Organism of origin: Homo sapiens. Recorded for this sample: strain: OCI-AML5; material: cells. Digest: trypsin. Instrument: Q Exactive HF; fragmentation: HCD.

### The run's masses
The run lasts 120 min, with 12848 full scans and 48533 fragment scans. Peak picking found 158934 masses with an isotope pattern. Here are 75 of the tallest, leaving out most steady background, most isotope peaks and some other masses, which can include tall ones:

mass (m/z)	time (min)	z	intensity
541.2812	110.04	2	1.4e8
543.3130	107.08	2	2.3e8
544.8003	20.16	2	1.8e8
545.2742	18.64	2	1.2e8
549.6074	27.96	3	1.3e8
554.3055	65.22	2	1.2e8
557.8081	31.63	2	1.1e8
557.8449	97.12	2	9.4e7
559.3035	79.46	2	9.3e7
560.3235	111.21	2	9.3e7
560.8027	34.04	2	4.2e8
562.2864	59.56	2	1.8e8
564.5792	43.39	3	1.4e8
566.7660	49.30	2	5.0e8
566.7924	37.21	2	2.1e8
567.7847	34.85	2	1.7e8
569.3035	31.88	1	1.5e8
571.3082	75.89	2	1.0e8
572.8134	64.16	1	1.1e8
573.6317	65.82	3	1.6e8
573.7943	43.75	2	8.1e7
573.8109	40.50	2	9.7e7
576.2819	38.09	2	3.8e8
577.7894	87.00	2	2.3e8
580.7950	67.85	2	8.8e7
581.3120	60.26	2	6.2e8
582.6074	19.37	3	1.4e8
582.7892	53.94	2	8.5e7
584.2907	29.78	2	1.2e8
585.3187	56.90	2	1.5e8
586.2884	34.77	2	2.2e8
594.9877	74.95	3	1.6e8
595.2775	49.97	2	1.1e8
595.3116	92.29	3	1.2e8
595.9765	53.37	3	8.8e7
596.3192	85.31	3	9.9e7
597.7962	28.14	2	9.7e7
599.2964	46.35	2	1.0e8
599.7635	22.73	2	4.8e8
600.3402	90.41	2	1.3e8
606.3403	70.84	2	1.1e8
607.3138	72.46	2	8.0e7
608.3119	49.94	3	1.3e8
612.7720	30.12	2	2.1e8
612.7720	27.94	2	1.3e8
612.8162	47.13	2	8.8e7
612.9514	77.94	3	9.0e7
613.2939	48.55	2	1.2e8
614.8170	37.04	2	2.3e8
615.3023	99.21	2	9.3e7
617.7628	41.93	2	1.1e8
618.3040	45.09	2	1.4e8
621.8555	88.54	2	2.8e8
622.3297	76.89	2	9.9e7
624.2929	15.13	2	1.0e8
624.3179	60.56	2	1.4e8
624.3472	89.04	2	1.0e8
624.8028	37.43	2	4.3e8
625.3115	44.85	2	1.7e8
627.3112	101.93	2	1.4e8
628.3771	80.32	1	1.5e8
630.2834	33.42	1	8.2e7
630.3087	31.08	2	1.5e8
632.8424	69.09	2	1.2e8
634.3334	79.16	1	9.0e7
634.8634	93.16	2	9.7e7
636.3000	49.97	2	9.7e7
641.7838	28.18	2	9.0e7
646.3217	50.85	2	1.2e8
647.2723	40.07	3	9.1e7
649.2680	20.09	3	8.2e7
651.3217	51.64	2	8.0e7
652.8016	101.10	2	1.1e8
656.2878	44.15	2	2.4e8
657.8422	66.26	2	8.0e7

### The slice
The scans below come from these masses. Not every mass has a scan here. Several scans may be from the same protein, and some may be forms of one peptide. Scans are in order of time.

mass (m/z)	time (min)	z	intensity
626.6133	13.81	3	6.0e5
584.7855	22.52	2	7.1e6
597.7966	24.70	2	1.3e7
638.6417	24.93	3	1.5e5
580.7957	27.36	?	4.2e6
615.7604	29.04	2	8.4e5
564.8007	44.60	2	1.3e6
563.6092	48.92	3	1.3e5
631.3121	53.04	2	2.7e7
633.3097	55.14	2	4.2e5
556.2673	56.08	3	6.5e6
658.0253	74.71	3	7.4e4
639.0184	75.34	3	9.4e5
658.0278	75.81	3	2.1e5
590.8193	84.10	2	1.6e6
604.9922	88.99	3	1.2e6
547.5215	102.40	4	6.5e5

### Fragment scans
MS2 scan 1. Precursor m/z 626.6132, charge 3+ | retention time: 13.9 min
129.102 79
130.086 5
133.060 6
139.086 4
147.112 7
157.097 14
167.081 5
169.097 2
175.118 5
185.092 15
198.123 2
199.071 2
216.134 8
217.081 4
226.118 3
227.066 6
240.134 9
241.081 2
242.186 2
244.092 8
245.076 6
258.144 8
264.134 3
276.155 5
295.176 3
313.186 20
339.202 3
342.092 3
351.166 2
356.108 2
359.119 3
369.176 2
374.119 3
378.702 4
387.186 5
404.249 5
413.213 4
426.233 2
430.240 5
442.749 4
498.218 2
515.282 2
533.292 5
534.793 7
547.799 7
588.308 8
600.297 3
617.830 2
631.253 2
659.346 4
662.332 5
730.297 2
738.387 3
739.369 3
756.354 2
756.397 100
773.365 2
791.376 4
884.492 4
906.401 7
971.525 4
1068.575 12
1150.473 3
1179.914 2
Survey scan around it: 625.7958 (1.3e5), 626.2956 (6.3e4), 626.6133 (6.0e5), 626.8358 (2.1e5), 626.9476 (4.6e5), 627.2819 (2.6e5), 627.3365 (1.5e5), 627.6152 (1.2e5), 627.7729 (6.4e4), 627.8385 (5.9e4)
Rank 1: LKDQDQDEDEEEKEK (99%)
Protein: General transcription factor IIF subunit 1 (GTF2F1, P35269)
Peaks accounted for: y1-H2O at 129.102 | y1-NH3 at 130.086 | y1 at 147.112 | b2 at 242.186 | y2-H2O at 258.144 | y2 at 276.155 | b3-H2O at 339.202 | y6-H2O^2+ at 387.186 | y3 at 404.249 | y4-H2O at 515.282 | y4 at 533.292 | b5 at 600.297 | y10-NH3^2+ at 631.253 | y5 at 662.332 | y6-H2O at 773.365 | y6 at 791.376 | y7 at 906.401 | y9 at 1150.473

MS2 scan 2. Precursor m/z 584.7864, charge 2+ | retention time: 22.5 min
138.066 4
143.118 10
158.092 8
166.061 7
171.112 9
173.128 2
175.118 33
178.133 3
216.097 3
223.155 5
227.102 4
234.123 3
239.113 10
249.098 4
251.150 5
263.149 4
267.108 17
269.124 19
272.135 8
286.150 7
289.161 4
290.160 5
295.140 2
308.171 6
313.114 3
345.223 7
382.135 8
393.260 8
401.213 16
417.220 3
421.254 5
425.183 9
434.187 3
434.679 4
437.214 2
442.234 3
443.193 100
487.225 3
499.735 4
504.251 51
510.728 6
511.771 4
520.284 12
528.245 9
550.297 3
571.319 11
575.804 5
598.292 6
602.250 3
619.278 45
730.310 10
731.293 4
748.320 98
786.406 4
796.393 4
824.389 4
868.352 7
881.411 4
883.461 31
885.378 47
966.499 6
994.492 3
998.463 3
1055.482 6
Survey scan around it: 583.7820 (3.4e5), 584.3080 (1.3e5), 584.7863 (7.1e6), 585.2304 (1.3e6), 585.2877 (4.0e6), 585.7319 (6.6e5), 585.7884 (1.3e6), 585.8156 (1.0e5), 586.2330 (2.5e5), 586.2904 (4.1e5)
Rank 1: LGIHEDSQNR (99%)
Protein: Heat shock protein HSP 90-alpha (HSP90AA1, P07900)
Peaks accounted for: a2 at 143.118 | y1-NH3 at 158.092 | b2 at 171.112 | y1 at 175.118 | internal SQ at 216.097 | internal IH-CO at 223.155 | internal HE-CO at 239.113 | internal HE-H2O at 249.098 | internal IH at 251.150 | internal HE at 267.108 | y2-NH3 at 272.135 | y2 at 289.161 | internal GIH at 308.171 | internal HED at 382.135 | a4 at 393.260 | y3 at 417.220 | b4 at 421.254 | y7-H2O^2+ at 434.187 | y7-NH3^2+ at 434.679 | internal GIHE at 437.214 | y7^2+ at 443.193 | y4-NH3 at 487.225 | y8^2+ at 499.735 | y4 at 504.251 | y9^2+ at 528.245 | b5 at 550.297 | y5-NH3 at 602.250 | y5 at 619.278 | y6-H2O at 730.310 | y6-NH3 at 731.293 | y6 at 748.320 | y7-NH3 at 868.352 | y7 at 885.378 | y8 at 998.463 | y9 at 1055.482

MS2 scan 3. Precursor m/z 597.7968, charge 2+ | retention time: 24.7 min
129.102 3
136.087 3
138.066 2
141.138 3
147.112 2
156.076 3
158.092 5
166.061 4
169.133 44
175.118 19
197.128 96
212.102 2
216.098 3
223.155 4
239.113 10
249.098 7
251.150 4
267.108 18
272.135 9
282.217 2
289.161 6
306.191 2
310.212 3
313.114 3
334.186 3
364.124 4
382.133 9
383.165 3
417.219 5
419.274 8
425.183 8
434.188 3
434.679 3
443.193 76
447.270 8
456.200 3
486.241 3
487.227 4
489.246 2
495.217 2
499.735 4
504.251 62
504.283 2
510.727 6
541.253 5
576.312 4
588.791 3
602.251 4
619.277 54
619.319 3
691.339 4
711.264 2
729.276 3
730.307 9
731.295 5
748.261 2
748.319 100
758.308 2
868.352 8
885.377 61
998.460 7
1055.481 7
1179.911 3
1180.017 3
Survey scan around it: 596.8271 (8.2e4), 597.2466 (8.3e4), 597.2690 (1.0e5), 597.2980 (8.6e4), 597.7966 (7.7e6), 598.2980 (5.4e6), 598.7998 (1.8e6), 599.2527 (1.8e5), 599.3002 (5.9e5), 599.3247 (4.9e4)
Compared with scan 2, the neutral mass is about 26.02 Da heavier. The peaks in common include scan 2's y4, y5, y6, y7, y7^2+, y8, y8^2+ and y9. Shifted by that mass: that scan's b2 to 197.128, b4 to 447.270, b5 to 576.312.
Rank 1: [+26.0157]-LGIHEDSQNR (90%)
Protein: Heat shock protein HSP 90-alpha (HSP90AA1, P07900)
Peaks accounted for: y1-NH3 at 158.092 | a2 at 169.133 | y1 at 175.118 | b2 at 197.128 | internal SQ at 216.098 | internal IH-CO at 223.155 | internal HE-CO at 239.113 | internal HE-H2O at 249.098 | internal IH at 251.150 | internal HE at 267.108 | y2-NH3 at 272.135 | a3 at 282.217 | y2 at 289.161 | b3 at 310.212 | internal HED-H2O at 364.124 | internal HED at 382.133 | y3 at 417.219 | a4 at 419.274 | y7-H2O^2+ at 434.188 | y7-NH3^2+ at 434.679 | y7^2+ at 443.193 | b4 at 447.270 | y4-H2O at 486.241 | y4-NH3 at 487.227 | internal IHED at 495.217 | y8^2+ at 499.735 | y4 at 504.251 | b5 at 576.312 | prec-H2O^2+ at 588.791 | y5-NH3 at 602.251 | y5 at 619.277 | b6 at 691.339 | y6-H2O at 730.307 | y6-NH3 at 731.295 | y6 at 748.319 | y7-NH3 at 868.352 | y7 at 885.377 | y8 at 998.460 | y9 at 1055.481

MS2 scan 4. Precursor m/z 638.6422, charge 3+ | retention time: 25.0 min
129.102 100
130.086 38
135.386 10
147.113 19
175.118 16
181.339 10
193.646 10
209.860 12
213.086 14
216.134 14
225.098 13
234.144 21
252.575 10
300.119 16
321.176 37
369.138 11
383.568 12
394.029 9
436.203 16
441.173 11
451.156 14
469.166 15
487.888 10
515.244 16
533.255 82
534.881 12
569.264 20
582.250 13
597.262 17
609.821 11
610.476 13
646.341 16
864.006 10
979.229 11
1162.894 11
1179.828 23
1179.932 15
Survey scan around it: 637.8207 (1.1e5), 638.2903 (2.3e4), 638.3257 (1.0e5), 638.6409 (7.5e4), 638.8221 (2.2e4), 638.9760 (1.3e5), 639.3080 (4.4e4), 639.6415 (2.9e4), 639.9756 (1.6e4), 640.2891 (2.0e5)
Rank 1: KEDSHIGKDEEIPDSSK (90%)
Protein: Histone-lysine N-methyltransferase SETD2 (SETD2, Q9BYW2)
Peaks accounted for: y1-H2O at 129.102 | y1-NH3 at 130.086 | y1 at 147.113 | y2-H2O at 216.134 | y2 at 234.144 | internal PDS at 300.119 | y3 at 321.176 | y4 at 436.203 | internal EDSH at 469.166 | y5-H2O at 515.244 | y5 at 533.255 | a5 at 569.264 | b5 at 597.262 | y6 at 646.341

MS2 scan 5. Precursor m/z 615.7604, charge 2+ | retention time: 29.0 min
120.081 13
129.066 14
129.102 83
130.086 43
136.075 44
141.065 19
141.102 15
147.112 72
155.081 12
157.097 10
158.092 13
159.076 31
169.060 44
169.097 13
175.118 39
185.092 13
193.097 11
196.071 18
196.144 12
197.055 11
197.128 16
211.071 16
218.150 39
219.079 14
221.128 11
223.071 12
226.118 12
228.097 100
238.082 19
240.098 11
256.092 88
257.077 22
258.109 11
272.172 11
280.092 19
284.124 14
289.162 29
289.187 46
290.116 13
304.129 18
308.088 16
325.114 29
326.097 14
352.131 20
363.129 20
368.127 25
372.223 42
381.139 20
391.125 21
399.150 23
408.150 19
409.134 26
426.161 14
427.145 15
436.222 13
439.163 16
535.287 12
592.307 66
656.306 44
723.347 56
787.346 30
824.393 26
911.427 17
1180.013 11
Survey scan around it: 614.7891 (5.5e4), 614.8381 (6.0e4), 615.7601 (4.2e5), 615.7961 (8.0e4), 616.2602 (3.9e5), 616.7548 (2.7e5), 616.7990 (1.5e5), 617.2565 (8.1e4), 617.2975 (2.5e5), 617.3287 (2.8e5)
Rank 1: [+26.0157]-DNSTMGYM[+15.9949]AAK (85%)
Protein: Heat shock protein HSP 90-alpha (HSP90AA1, P07900)
Peaks accounted for: y1-H2O at 129.102 | y1-NH3 at 130.086 | imm Y at 136.075 | y1 at 147.112 | y2 at 218.150 | a2 at 228.097 | b2-H2O at 238.082 | b2 at 256.092 | y3 at 289.187 | internal TMG at 290.116 | b3-H2O at 325.114 | b3-NH3 at 326.097 | internal MGY at 352.131 | internal GYM[+15.9949] at 368.127 | y4-CH4SO at 372.223 | b4-H2O at 426.161 | b4-NH3 at 427.145 | y4 at 436.222 | internal GYM[+15.9949]A at 439.163 | y5-CH4SO at 535.287 | y6-CH4SO at 592.307 | y6 at 656.306 | y7-CH4SO at 723.347 | y7 at 787.346 | y8-CH4SO at 824.393 | y9-CH4SO at 911.427

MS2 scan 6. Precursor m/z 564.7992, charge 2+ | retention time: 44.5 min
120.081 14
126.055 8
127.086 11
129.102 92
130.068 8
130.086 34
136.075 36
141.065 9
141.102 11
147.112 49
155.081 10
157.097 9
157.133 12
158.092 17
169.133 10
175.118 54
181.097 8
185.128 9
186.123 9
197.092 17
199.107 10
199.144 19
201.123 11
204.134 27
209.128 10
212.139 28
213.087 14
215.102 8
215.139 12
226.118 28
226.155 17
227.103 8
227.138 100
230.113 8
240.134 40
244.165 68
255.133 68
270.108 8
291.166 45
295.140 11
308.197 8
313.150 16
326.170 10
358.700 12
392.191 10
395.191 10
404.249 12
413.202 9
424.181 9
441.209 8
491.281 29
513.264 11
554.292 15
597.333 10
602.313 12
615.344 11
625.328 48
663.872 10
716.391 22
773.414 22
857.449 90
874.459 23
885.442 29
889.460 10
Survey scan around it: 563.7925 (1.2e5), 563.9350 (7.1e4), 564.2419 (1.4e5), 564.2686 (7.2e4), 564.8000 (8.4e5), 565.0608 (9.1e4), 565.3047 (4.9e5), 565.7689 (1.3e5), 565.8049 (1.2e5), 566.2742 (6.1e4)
Rank 1: [+26.0157]-LDTGPQSLSGK (85%)
Protein: General transcription factor IIF subunit 1 (GTF2F1, P35269)
Peaks accounted for: y1-H2O at 129.102 | y1-NH3 at 130.086 | y1 at 147.112 | y2-H2O at 186.123 | y2 at 204.134 | a2 at 227.138 | b2 at 255.133 | y3 at 291.166 | internal PQS-H2O at 295.140 | internal PQS at 313.150 | y7^2+ at 358.700 | b4-H2O at 395.191 | y4 at 404.249 | b4 at 413.202 | y5 at 491.281 | internal PQSLS at 513.264 | y6-NH3 at 602.313 | y7 at 716.391 | y8 at 773.414 | y9 at 874.459

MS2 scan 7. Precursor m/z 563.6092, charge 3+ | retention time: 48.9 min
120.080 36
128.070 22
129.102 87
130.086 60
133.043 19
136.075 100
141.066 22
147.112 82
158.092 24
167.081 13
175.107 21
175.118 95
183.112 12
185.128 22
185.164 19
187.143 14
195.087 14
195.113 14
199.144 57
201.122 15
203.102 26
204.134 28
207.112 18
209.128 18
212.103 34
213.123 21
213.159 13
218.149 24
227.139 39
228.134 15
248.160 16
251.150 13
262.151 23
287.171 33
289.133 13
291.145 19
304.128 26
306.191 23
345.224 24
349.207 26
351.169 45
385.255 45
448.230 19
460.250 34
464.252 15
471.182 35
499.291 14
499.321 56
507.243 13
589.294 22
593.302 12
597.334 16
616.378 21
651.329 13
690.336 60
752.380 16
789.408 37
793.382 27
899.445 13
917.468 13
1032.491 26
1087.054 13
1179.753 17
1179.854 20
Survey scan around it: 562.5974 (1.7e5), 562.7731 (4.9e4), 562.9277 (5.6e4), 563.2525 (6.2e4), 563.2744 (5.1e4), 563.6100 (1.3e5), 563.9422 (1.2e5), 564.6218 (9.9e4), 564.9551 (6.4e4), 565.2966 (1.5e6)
Rank 1: TTPNSGDVQVTEDAVR (99%)
Protein: General transcription factor IIF subunit 1 (GTF2F1, P35269)
Peaks accounted for: y1-NH3 at 158.092 | a2 at 175.107 | y1 at 175.118 | b2 at 203.102 | y3 at 345.224 | y4 at 460.250 | internal PNSGD at 471.182 | y5 at 589.294 | y6 at 690.336 | y7 at 789.408 | y8 at 917.468

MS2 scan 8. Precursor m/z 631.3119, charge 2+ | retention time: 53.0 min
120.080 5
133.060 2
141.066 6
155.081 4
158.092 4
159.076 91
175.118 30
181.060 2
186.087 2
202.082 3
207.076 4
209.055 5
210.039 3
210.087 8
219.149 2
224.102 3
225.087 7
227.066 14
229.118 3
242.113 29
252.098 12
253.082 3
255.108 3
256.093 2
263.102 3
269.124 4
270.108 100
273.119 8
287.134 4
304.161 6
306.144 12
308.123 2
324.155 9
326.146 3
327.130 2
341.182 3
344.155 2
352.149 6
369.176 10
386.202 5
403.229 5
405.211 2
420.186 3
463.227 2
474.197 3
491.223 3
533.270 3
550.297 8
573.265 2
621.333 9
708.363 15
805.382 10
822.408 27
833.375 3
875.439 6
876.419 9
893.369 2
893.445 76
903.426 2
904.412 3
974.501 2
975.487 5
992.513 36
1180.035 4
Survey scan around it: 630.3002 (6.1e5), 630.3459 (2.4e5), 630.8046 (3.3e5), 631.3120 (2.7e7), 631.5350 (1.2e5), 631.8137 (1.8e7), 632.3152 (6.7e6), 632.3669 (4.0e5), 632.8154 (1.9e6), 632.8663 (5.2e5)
Rank 1: [+26.0157]-DQVANSAFVER (75%)
Protein: Heat shock protein HSP 90-alpha (HSP90AA1, P07900), if the peptide is right
Peaks accounted for: imm F at 120.080 | internal SA-H2O at 141.066 | y1-NH3 at 158.092 | internal SA at 159.076 | y1 at 175.118 | internal AN at 186.087 | internal NS at 202.082 | internal VE at 229.118 | a2 at 242.113 | b2-H2O at 252.098 | b2-NH3 at 253.082 | internal ANS-H2O at 255.108 | b2 at 270.108 | internal ANS at 273.119 | y2-NH3 at 287.134 | y2 at 304.161 | internal SAF at 306.144 | a3 at 341.182 | internal ANSA at 344.155 | b3-NH3 at 352.149 | b3 at 369.176 | y3-NH3 at 386.202 | y3 at 403.229 | internal SAFV at 405.211 | internal NSAF at 420.186 | y4-NH3 at 533.270 | y4 at 550.297 | y5 at 621.333 | y6 at 708.363 | y7-NH3 at 805.382 | y7 at 822.408 | y8-H2O at 875.439 | y8-NH3 at 876.419 | y8 at 893.445 | y9-H2O at 974.501 | y9-NH3 at 975.487 | y9 at 992.513

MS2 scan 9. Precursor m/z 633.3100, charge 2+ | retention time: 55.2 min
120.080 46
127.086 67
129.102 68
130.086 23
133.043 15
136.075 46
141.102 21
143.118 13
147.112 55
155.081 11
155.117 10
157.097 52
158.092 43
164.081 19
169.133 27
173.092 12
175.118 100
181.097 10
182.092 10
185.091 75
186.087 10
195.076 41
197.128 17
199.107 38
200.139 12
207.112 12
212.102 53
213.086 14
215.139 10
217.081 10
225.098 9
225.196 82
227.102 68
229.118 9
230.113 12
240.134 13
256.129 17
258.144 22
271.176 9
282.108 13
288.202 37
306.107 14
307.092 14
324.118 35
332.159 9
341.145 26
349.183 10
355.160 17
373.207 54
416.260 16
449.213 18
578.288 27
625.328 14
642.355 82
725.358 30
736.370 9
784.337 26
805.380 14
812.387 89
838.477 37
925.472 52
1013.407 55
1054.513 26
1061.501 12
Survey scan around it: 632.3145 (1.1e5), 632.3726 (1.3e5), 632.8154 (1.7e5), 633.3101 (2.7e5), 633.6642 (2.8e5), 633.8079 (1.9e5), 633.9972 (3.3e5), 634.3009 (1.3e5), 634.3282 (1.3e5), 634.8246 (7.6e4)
Rank 1: NPEISFTQSSR (99%)
Protein: Histone-lysine N-methyltransferase SETD2 (SETD2, Q9BYW2)
Peaks accounted for: imm F at 120.080 | y1-NH3 at 158.092 | y1 at 175.118 | b2-NH3 at 195.076 | b2 at 212.102 | b3-NH3 at 324.118 | y3-NH3 at 332.159 | b3 at 341.145 | y3 at 349.183 | y5 at 578.288 | y6 at 725.358 | y7 at 812.387 | y8 at 925.472 | y9 at 1054.513

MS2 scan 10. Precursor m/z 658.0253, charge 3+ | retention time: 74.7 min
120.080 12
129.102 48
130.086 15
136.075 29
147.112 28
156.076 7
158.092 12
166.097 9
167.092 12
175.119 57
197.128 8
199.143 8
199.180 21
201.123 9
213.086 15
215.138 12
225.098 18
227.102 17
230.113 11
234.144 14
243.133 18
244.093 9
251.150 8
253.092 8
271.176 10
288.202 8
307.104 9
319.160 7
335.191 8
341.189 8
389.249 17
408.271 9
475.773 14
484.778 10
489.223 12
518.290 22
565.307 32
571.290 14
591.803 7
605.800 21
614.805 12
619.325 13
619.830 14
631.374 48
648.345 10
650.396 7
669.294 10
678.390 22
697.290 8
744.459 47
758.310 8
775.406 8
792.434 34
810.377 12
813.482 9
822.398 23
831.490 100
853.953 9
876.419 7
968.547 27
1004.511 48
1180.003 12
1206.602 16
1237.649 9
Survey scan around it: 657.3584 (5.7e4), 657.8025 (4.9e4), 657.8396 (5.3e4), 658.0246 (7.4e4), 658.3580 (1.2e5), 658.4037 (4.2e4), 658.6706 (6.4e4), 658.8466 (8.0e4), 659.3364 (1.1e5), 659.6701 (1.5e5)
Rank 1: KH[+57.0215]LEINPDHSIIETLR (55%); or KHLE[+57.0215]INPDHSIIETLR (20%)
Localization is not certain.
Protein: Heat shock protein HSP 90-alpha (HSP90AA1, P07900), if the peptide is right
Peaks accounted for (top candidate): y1-NH3 at 158.092 | y1 at 175.119 | internal TL-H2O at 197.128 | internal SI at 201.123 | internal PD at 213.086 | internal TL at 215.138 | internal HS at 225.098 | internal LE at 243.133 | internal DH at 253.092 | y2-NH3 at 271.176 | y2 at 288.202 | y3 at 389.249 | a3 at 408.271 | y8-H2O^2+ at 475.773 | y8^2+ at 484.778 | y4 at 518.290 | b4 at 565.307 | b9^2+ at 571.290 | b10-H2O^2+ at 605.800 | b10^2+ at 614.805 | y5 at 631.374 | a5 at 650.396 | b5 at 678.390 | y6 at 744.459 | b6-NH3 at 775.406 | b6 at 792.434 | y7-H2O at 813.482 | y7 at 831.490 | y8 at 968.547 | b8 at 1004.511

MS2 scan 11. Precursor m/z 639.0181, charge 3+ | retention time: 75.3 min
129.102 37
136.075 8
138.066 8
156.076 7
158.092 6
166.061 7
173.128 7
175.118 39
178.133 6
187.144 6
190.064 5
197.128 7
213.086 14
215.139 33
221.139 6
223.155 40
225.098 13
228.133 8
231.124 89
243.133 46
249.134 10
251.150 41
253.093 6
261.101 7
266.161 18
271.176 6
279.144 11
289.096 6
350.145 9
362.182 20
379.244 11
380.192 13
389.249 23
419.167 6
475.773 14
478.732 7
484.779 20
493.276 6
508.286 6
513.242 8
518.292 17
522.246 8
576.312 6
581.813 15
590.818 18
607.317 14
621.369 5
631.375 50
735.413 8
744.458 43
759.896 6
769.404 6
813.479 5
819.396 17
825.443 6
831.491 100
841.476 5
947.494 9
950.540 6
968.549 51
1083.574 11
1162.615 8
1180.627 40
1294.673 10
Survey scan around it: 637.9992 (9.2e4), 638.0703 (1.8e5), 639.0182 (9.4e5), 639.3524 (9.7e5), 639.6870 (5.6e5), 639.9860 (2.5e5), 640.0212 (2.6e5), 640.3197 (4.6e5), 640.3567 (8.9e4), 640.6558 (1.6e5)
Rank 1: KHLEINPDHSIIETLR (99%)
Protein: Heat shock protein HSP 90-alpha (HSP90AA1, P07900)
Peaks accounted for: y1-NH3 at 158.092 | y1 at 175.118 | internal TL-CO at 187.144 | internal TL-H2O at 197.128 | internal PD at 213.086 | internal TL at 215.139 | internal HL-CO at 223.155 | internal HS at 225.098 | internal IN at 228.133 | internal LE at 243.133 | b2-NH3 at 249.134 | internal HL at 251.150 | internal DH at 253.093 | b2 at 266.161 | y2-NH3 at 271.176 | internal PDH at 350.145 | internal HLE-H2O at 362.182 | b3 at 379.244 | internal HLE at 380.192 | y3 at 389.249 | y8-H2O^2+ at 475.773 | y8^2+ at 484.779 | internal HLEI at 493.276 | b4 at 508.286 | y4 at 518.292 | y10-H2O^2+ at 581.813 | y10^2+ at 590.818 | b5 at 621.369 | y5 at 631.375 | b6 at 735.413 | y6 at 744.458 | y13-H2O^2+ at 759.896 | y7-H2O at 813.479 | y14^2+ at 825.443 | y7 at 831.491 | b8 at 947.494 | y8-H2O at 950.540 | y8 at 968.549 | y9 at 1083.574 | y10-H2O at 1162.615 | y10 at 1180.627 | y11 at 1294.673

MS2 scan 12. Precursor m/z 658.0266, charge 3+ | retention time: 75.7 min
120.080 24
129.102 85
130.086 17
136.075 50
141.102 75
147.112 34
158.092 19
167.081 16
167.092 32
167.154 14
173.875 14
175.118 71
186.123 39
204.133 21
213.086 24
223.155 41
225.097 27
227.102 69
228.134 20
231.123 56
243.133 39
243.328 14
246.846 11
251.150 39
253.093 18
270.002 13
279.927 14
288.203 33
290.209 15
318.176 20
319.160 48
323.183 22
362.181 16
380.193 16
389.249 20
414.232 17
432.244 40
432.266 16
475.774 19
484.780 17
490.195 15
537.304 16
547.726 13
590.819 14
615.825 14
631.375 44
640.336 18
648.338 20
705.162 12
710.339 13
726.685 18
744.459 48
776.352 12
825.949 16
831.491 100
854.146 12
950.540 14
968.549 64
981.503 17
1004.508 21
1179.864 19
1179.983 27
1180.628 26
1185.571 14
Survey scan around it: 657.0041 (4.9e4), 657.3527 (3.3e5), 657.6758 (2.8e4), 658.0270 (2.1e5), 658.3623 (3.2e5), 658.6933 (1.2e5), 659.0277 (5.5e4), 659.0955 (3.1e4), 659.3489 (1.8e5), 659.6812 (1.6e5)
Rank 1: KH[+57.0215]LEINPDHSIIETLR (45%); or [+57.0215]-KHLEINPDHSIIETLR (20%)
Localization is not certain.
Protein: Heat shock protein HSP 90-alpha (HSP90AA1, P07900), if the peptide is right
Peaks accounted for (top candidate): y1-NH3 at 158.092 | y1 at 175.118 | y3-H2O^2+ at 186.123 | y2 at 288.203 | b2 at 323.183 | y3 at 389.249 | y8-H2O^2+ at 475.774 | y8^2+ at 484.780 | y10^2+ at 590.819 | y5 at 631.375 | y6 at 744.459 | y7 at 831.491 | y8-H2O at 950.540 | y8 at 968.549 | b8 at 1004.508 | y10 at 1180.628

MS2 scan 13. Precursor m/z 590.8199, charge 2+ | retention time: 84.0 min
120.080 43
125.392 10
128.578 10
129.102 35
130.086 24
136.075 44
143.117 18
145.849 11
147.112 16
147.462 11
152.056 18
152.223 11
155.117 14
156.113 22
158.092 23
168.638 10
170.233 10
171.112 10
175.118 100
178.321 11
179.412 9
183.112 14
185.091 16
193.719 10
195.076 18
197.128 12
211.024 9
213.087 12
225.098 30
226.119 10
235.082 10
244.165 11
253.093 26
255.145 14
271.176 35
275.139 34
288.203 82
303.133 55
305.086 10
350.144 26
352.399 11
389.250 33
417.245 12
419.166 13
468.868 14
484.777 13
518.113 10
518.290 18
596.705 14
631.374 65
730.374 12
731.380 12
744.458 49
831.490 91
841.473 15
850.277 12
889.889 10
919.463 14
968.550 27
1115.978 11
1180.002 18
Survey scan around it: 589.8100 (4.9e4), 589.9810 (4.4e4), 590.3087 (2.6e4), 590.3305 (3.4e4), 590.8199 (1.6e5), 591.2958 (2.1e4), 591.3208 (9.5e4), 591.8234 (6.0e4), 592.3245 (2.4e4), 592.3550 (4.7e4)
Against scan 11, this peptide measures about 734.41 Da lighter. Recurring here: that scan's y1, y3, y4, y5, y6, y7, y8 and y8^2+. Shifted by that mass: scan 11's b8 to 213.087 (b2 here).
Rank 1: PDHSIIETLR (99%)
Protein: Heat shock protein HSP 90-alpha (HSP90AA1, P07900)
Peaks accounted for: y1-NH3 at 158.092 | y1 at 175.118 | a2 at 185.091 | b2-H2O at 195.076 | b2 at 213.087 | internal HS at 225.098 | internal DH at 253.093 | y2-NH3 at 271.176 | y2 at 288.203 | b3 at 350.144 | y3 at 389.250 | b4-H2O at 419.166 | y8^2+ at 484.777 | y4 at 518.290 | y5 at 631.374 | y6 at 744.458 | y7 at 831.490 | y8 at 968.550

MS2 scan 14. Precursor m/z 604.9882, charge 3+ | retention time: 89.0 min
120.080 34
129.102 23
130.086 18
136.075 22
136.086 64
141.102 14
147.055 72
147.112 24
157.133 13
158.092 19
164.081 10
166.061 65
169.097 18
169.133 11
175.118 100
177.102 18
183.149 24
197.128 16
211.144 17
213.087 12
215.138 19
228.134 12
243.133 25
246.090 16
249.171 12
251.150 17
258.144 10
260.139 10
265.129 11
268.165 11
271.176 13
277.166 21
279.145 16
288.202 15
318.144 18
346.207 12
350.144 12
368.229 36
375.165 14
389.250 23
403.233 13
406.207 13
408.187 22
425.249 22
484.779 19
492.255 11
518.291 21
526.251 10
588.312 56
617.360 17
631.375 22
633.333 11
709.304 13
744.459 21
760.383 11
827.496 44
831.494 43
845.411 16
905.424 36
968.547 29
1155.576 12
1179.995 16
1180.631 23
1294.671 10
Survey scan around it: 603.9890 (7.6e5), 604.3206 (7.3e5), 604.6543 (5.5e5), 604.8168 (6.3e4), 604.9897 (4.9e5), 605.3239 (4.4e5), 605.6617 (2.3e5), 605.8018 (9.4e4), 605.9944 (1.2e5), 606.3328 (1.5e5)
Relative to scan 11, the neutral mass is about 102.09 Da lighter. The peaks in common include scan 11's y4, y5, y6, y7, y8, y8^2+, y10 and y11. Shifted by that mass: that scan's b4 to 406.207 (b3 here), b6 to 633.333 (b5 here), b8 to 845.411 (b7 here).
Rank 1: [+26.0157]-HLEINPDHSIIETLR (85%)
Protein: Heat shock protein HSP 90-alpha (HSP90AA1, P07900)
Peaks accounted for: a1 at 136.086 | y1-NH3 at 158.092 | b1 at 164.081 | y1 at 175.118 | a2 at 249.171 | y2-NH3 at 271.176 | b2 at 277.166 | y2 at 288.202 | internal PDH at 350.144 | y3 at 389.250 | b3 at 406.207 | y8^2+ at 484.779 | y4 at 518.291 | b9-H2O^2+ at 526.251 | y5 at 631.375 | b5 at 633.333 | y6 at 744.459 | y13-NH3^2+ at 760.383 | y7 at 831.494 | b7 at 845.411 | y8 at 968.547 | y10 at 1180.631 | y11 at 1294.671

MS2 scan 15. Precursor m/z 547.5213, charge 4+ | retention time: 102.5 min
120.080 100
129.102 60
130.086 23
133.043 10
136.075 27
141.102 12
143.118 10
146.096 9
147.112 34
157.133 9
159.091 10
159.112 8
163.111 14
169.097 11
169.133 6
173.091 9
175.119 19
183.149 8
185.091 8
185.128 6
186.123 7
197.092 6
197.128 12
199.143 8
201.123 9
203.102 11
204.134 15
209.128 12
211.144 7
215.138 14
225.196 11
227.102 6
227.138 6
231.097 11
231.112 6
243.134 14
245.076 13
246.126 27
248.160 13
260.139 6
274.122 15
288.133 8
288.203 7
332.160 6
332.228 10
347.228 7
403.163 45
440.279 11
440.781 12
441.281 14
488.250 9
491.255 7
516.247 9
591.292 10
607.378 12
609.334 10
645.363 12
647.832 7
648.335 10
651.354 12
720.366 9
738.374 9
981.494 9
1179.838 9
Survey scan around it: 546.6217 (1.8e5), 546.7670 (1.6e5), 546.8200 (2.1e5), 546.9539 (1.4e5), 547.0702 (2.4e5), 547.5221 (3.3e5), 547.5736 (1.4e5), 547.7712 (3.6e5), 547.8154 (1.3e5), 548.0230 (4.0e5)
Rank 1: C[+57.0215]LELFTELAEDKENYK[+57.0215]K (75%)
Protein: Heat shock protein HSP 90-alpha (HSP90AA1, P07900), if the peptide is right
Peaks accounted for: imm F at 120.080 | y1-H2O at 129.102 | y1-NH3 at 130.086 | a1 at 133.043 | imm Y at 136.075 | y1 at 147.112 | internal LA-CO at 157.133 | internal LA at 185.128 | internal TE-CO at 203.102 | internal LE-CO at 215.138 | internal TE at 231.097 | internal LE at 243.134 | internal ED at 245.076 | a2 at 246.126 | b2 at 274.122 | y2 at 332.228 | b3 at 403.163 | a4 at 488.250 | y7^2+ at 491.255 | b4 at 516.247 | y9^2+ at 591.292 | y4 at 609.334 | y10^2+ at 647.832 | y10^2+ 13C at 648.335 | y5-H2O at 720.366 | y5 at 738.374 | y7 at 981.494

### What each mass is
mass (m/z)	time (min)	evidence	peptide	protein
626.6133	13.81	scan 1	LKDQDQDEDEEEKEK	GTF2F1
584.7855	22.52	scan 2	LGIHEDSQNR	HSP90AA1
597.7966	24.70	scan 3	[+26.0157]-LGIHEDSQNR	HSP90AA1
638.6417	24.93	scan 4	KEDSHIGKDEEIPDSSK	SETD2
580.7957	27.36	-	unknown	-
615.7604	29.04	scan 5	[+26.0157]-DNSTMGYM[+15.9949]AAK	HSP90AA1
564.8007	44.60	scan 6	[+26.0157]-LDTGPQSLSGK	GTF2F1
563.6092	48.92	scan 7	TTPNSGDVQVTEDAVR	GTF2F1
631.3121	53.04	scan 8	[+26.0157]-DQVANSAFVER (uncertain)	HSP90AA1, if the peptide is right
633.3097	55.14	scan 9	NPEISFTQSSR	SETD2
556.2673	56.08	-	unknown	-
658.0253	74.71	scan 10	KH[+57.0215]LEINPDHSIIETLR (uncertain)	HSP90AA1, if the peptide is right
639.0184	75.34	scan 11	KHLEINPDHSIIETLR	HSP90AA1
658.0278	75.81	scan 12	KH[+57.0215]LEINPDHSIIETLR (only a guess)	HSP90AA1, if the peptide is right
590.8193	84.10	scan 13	PDHSIIETLR	HSP90AA1
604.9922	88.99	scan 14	[+26.0157]-HLEINPDHSIIETLR	HSP90AA1
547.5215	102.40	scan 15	C[+57.0215]LELFTELAEDKENYK[+57.0215]K (uncertain)	HSP90AA1, if the peptide is right

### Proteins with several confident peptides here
- Scans 1, 6 and 7: 3 peptides of General transcription factor IIF subunit 1 (GTF2F1, P35269). These scans cover residues 182-196, 425-435 and 445-460 of its 517 residues.
- Scans 2, 3, 5, 11, 13 and 14: 5 peptides of Heat shock protein HSP 90-alpha (HSP90AA1, P07900). These scans cover residues 447-456 and 621-647 of its 732 residues. Scans 8, 10, 12 and 15 may belong here too.
- Scans 4 and 9: 2 peptides of Histone-lysine N-methyltransferase SETD2 (SETD2, Q9BYW2). These scans cover residues 281-297 and 1140-1150 of its 2564 residues.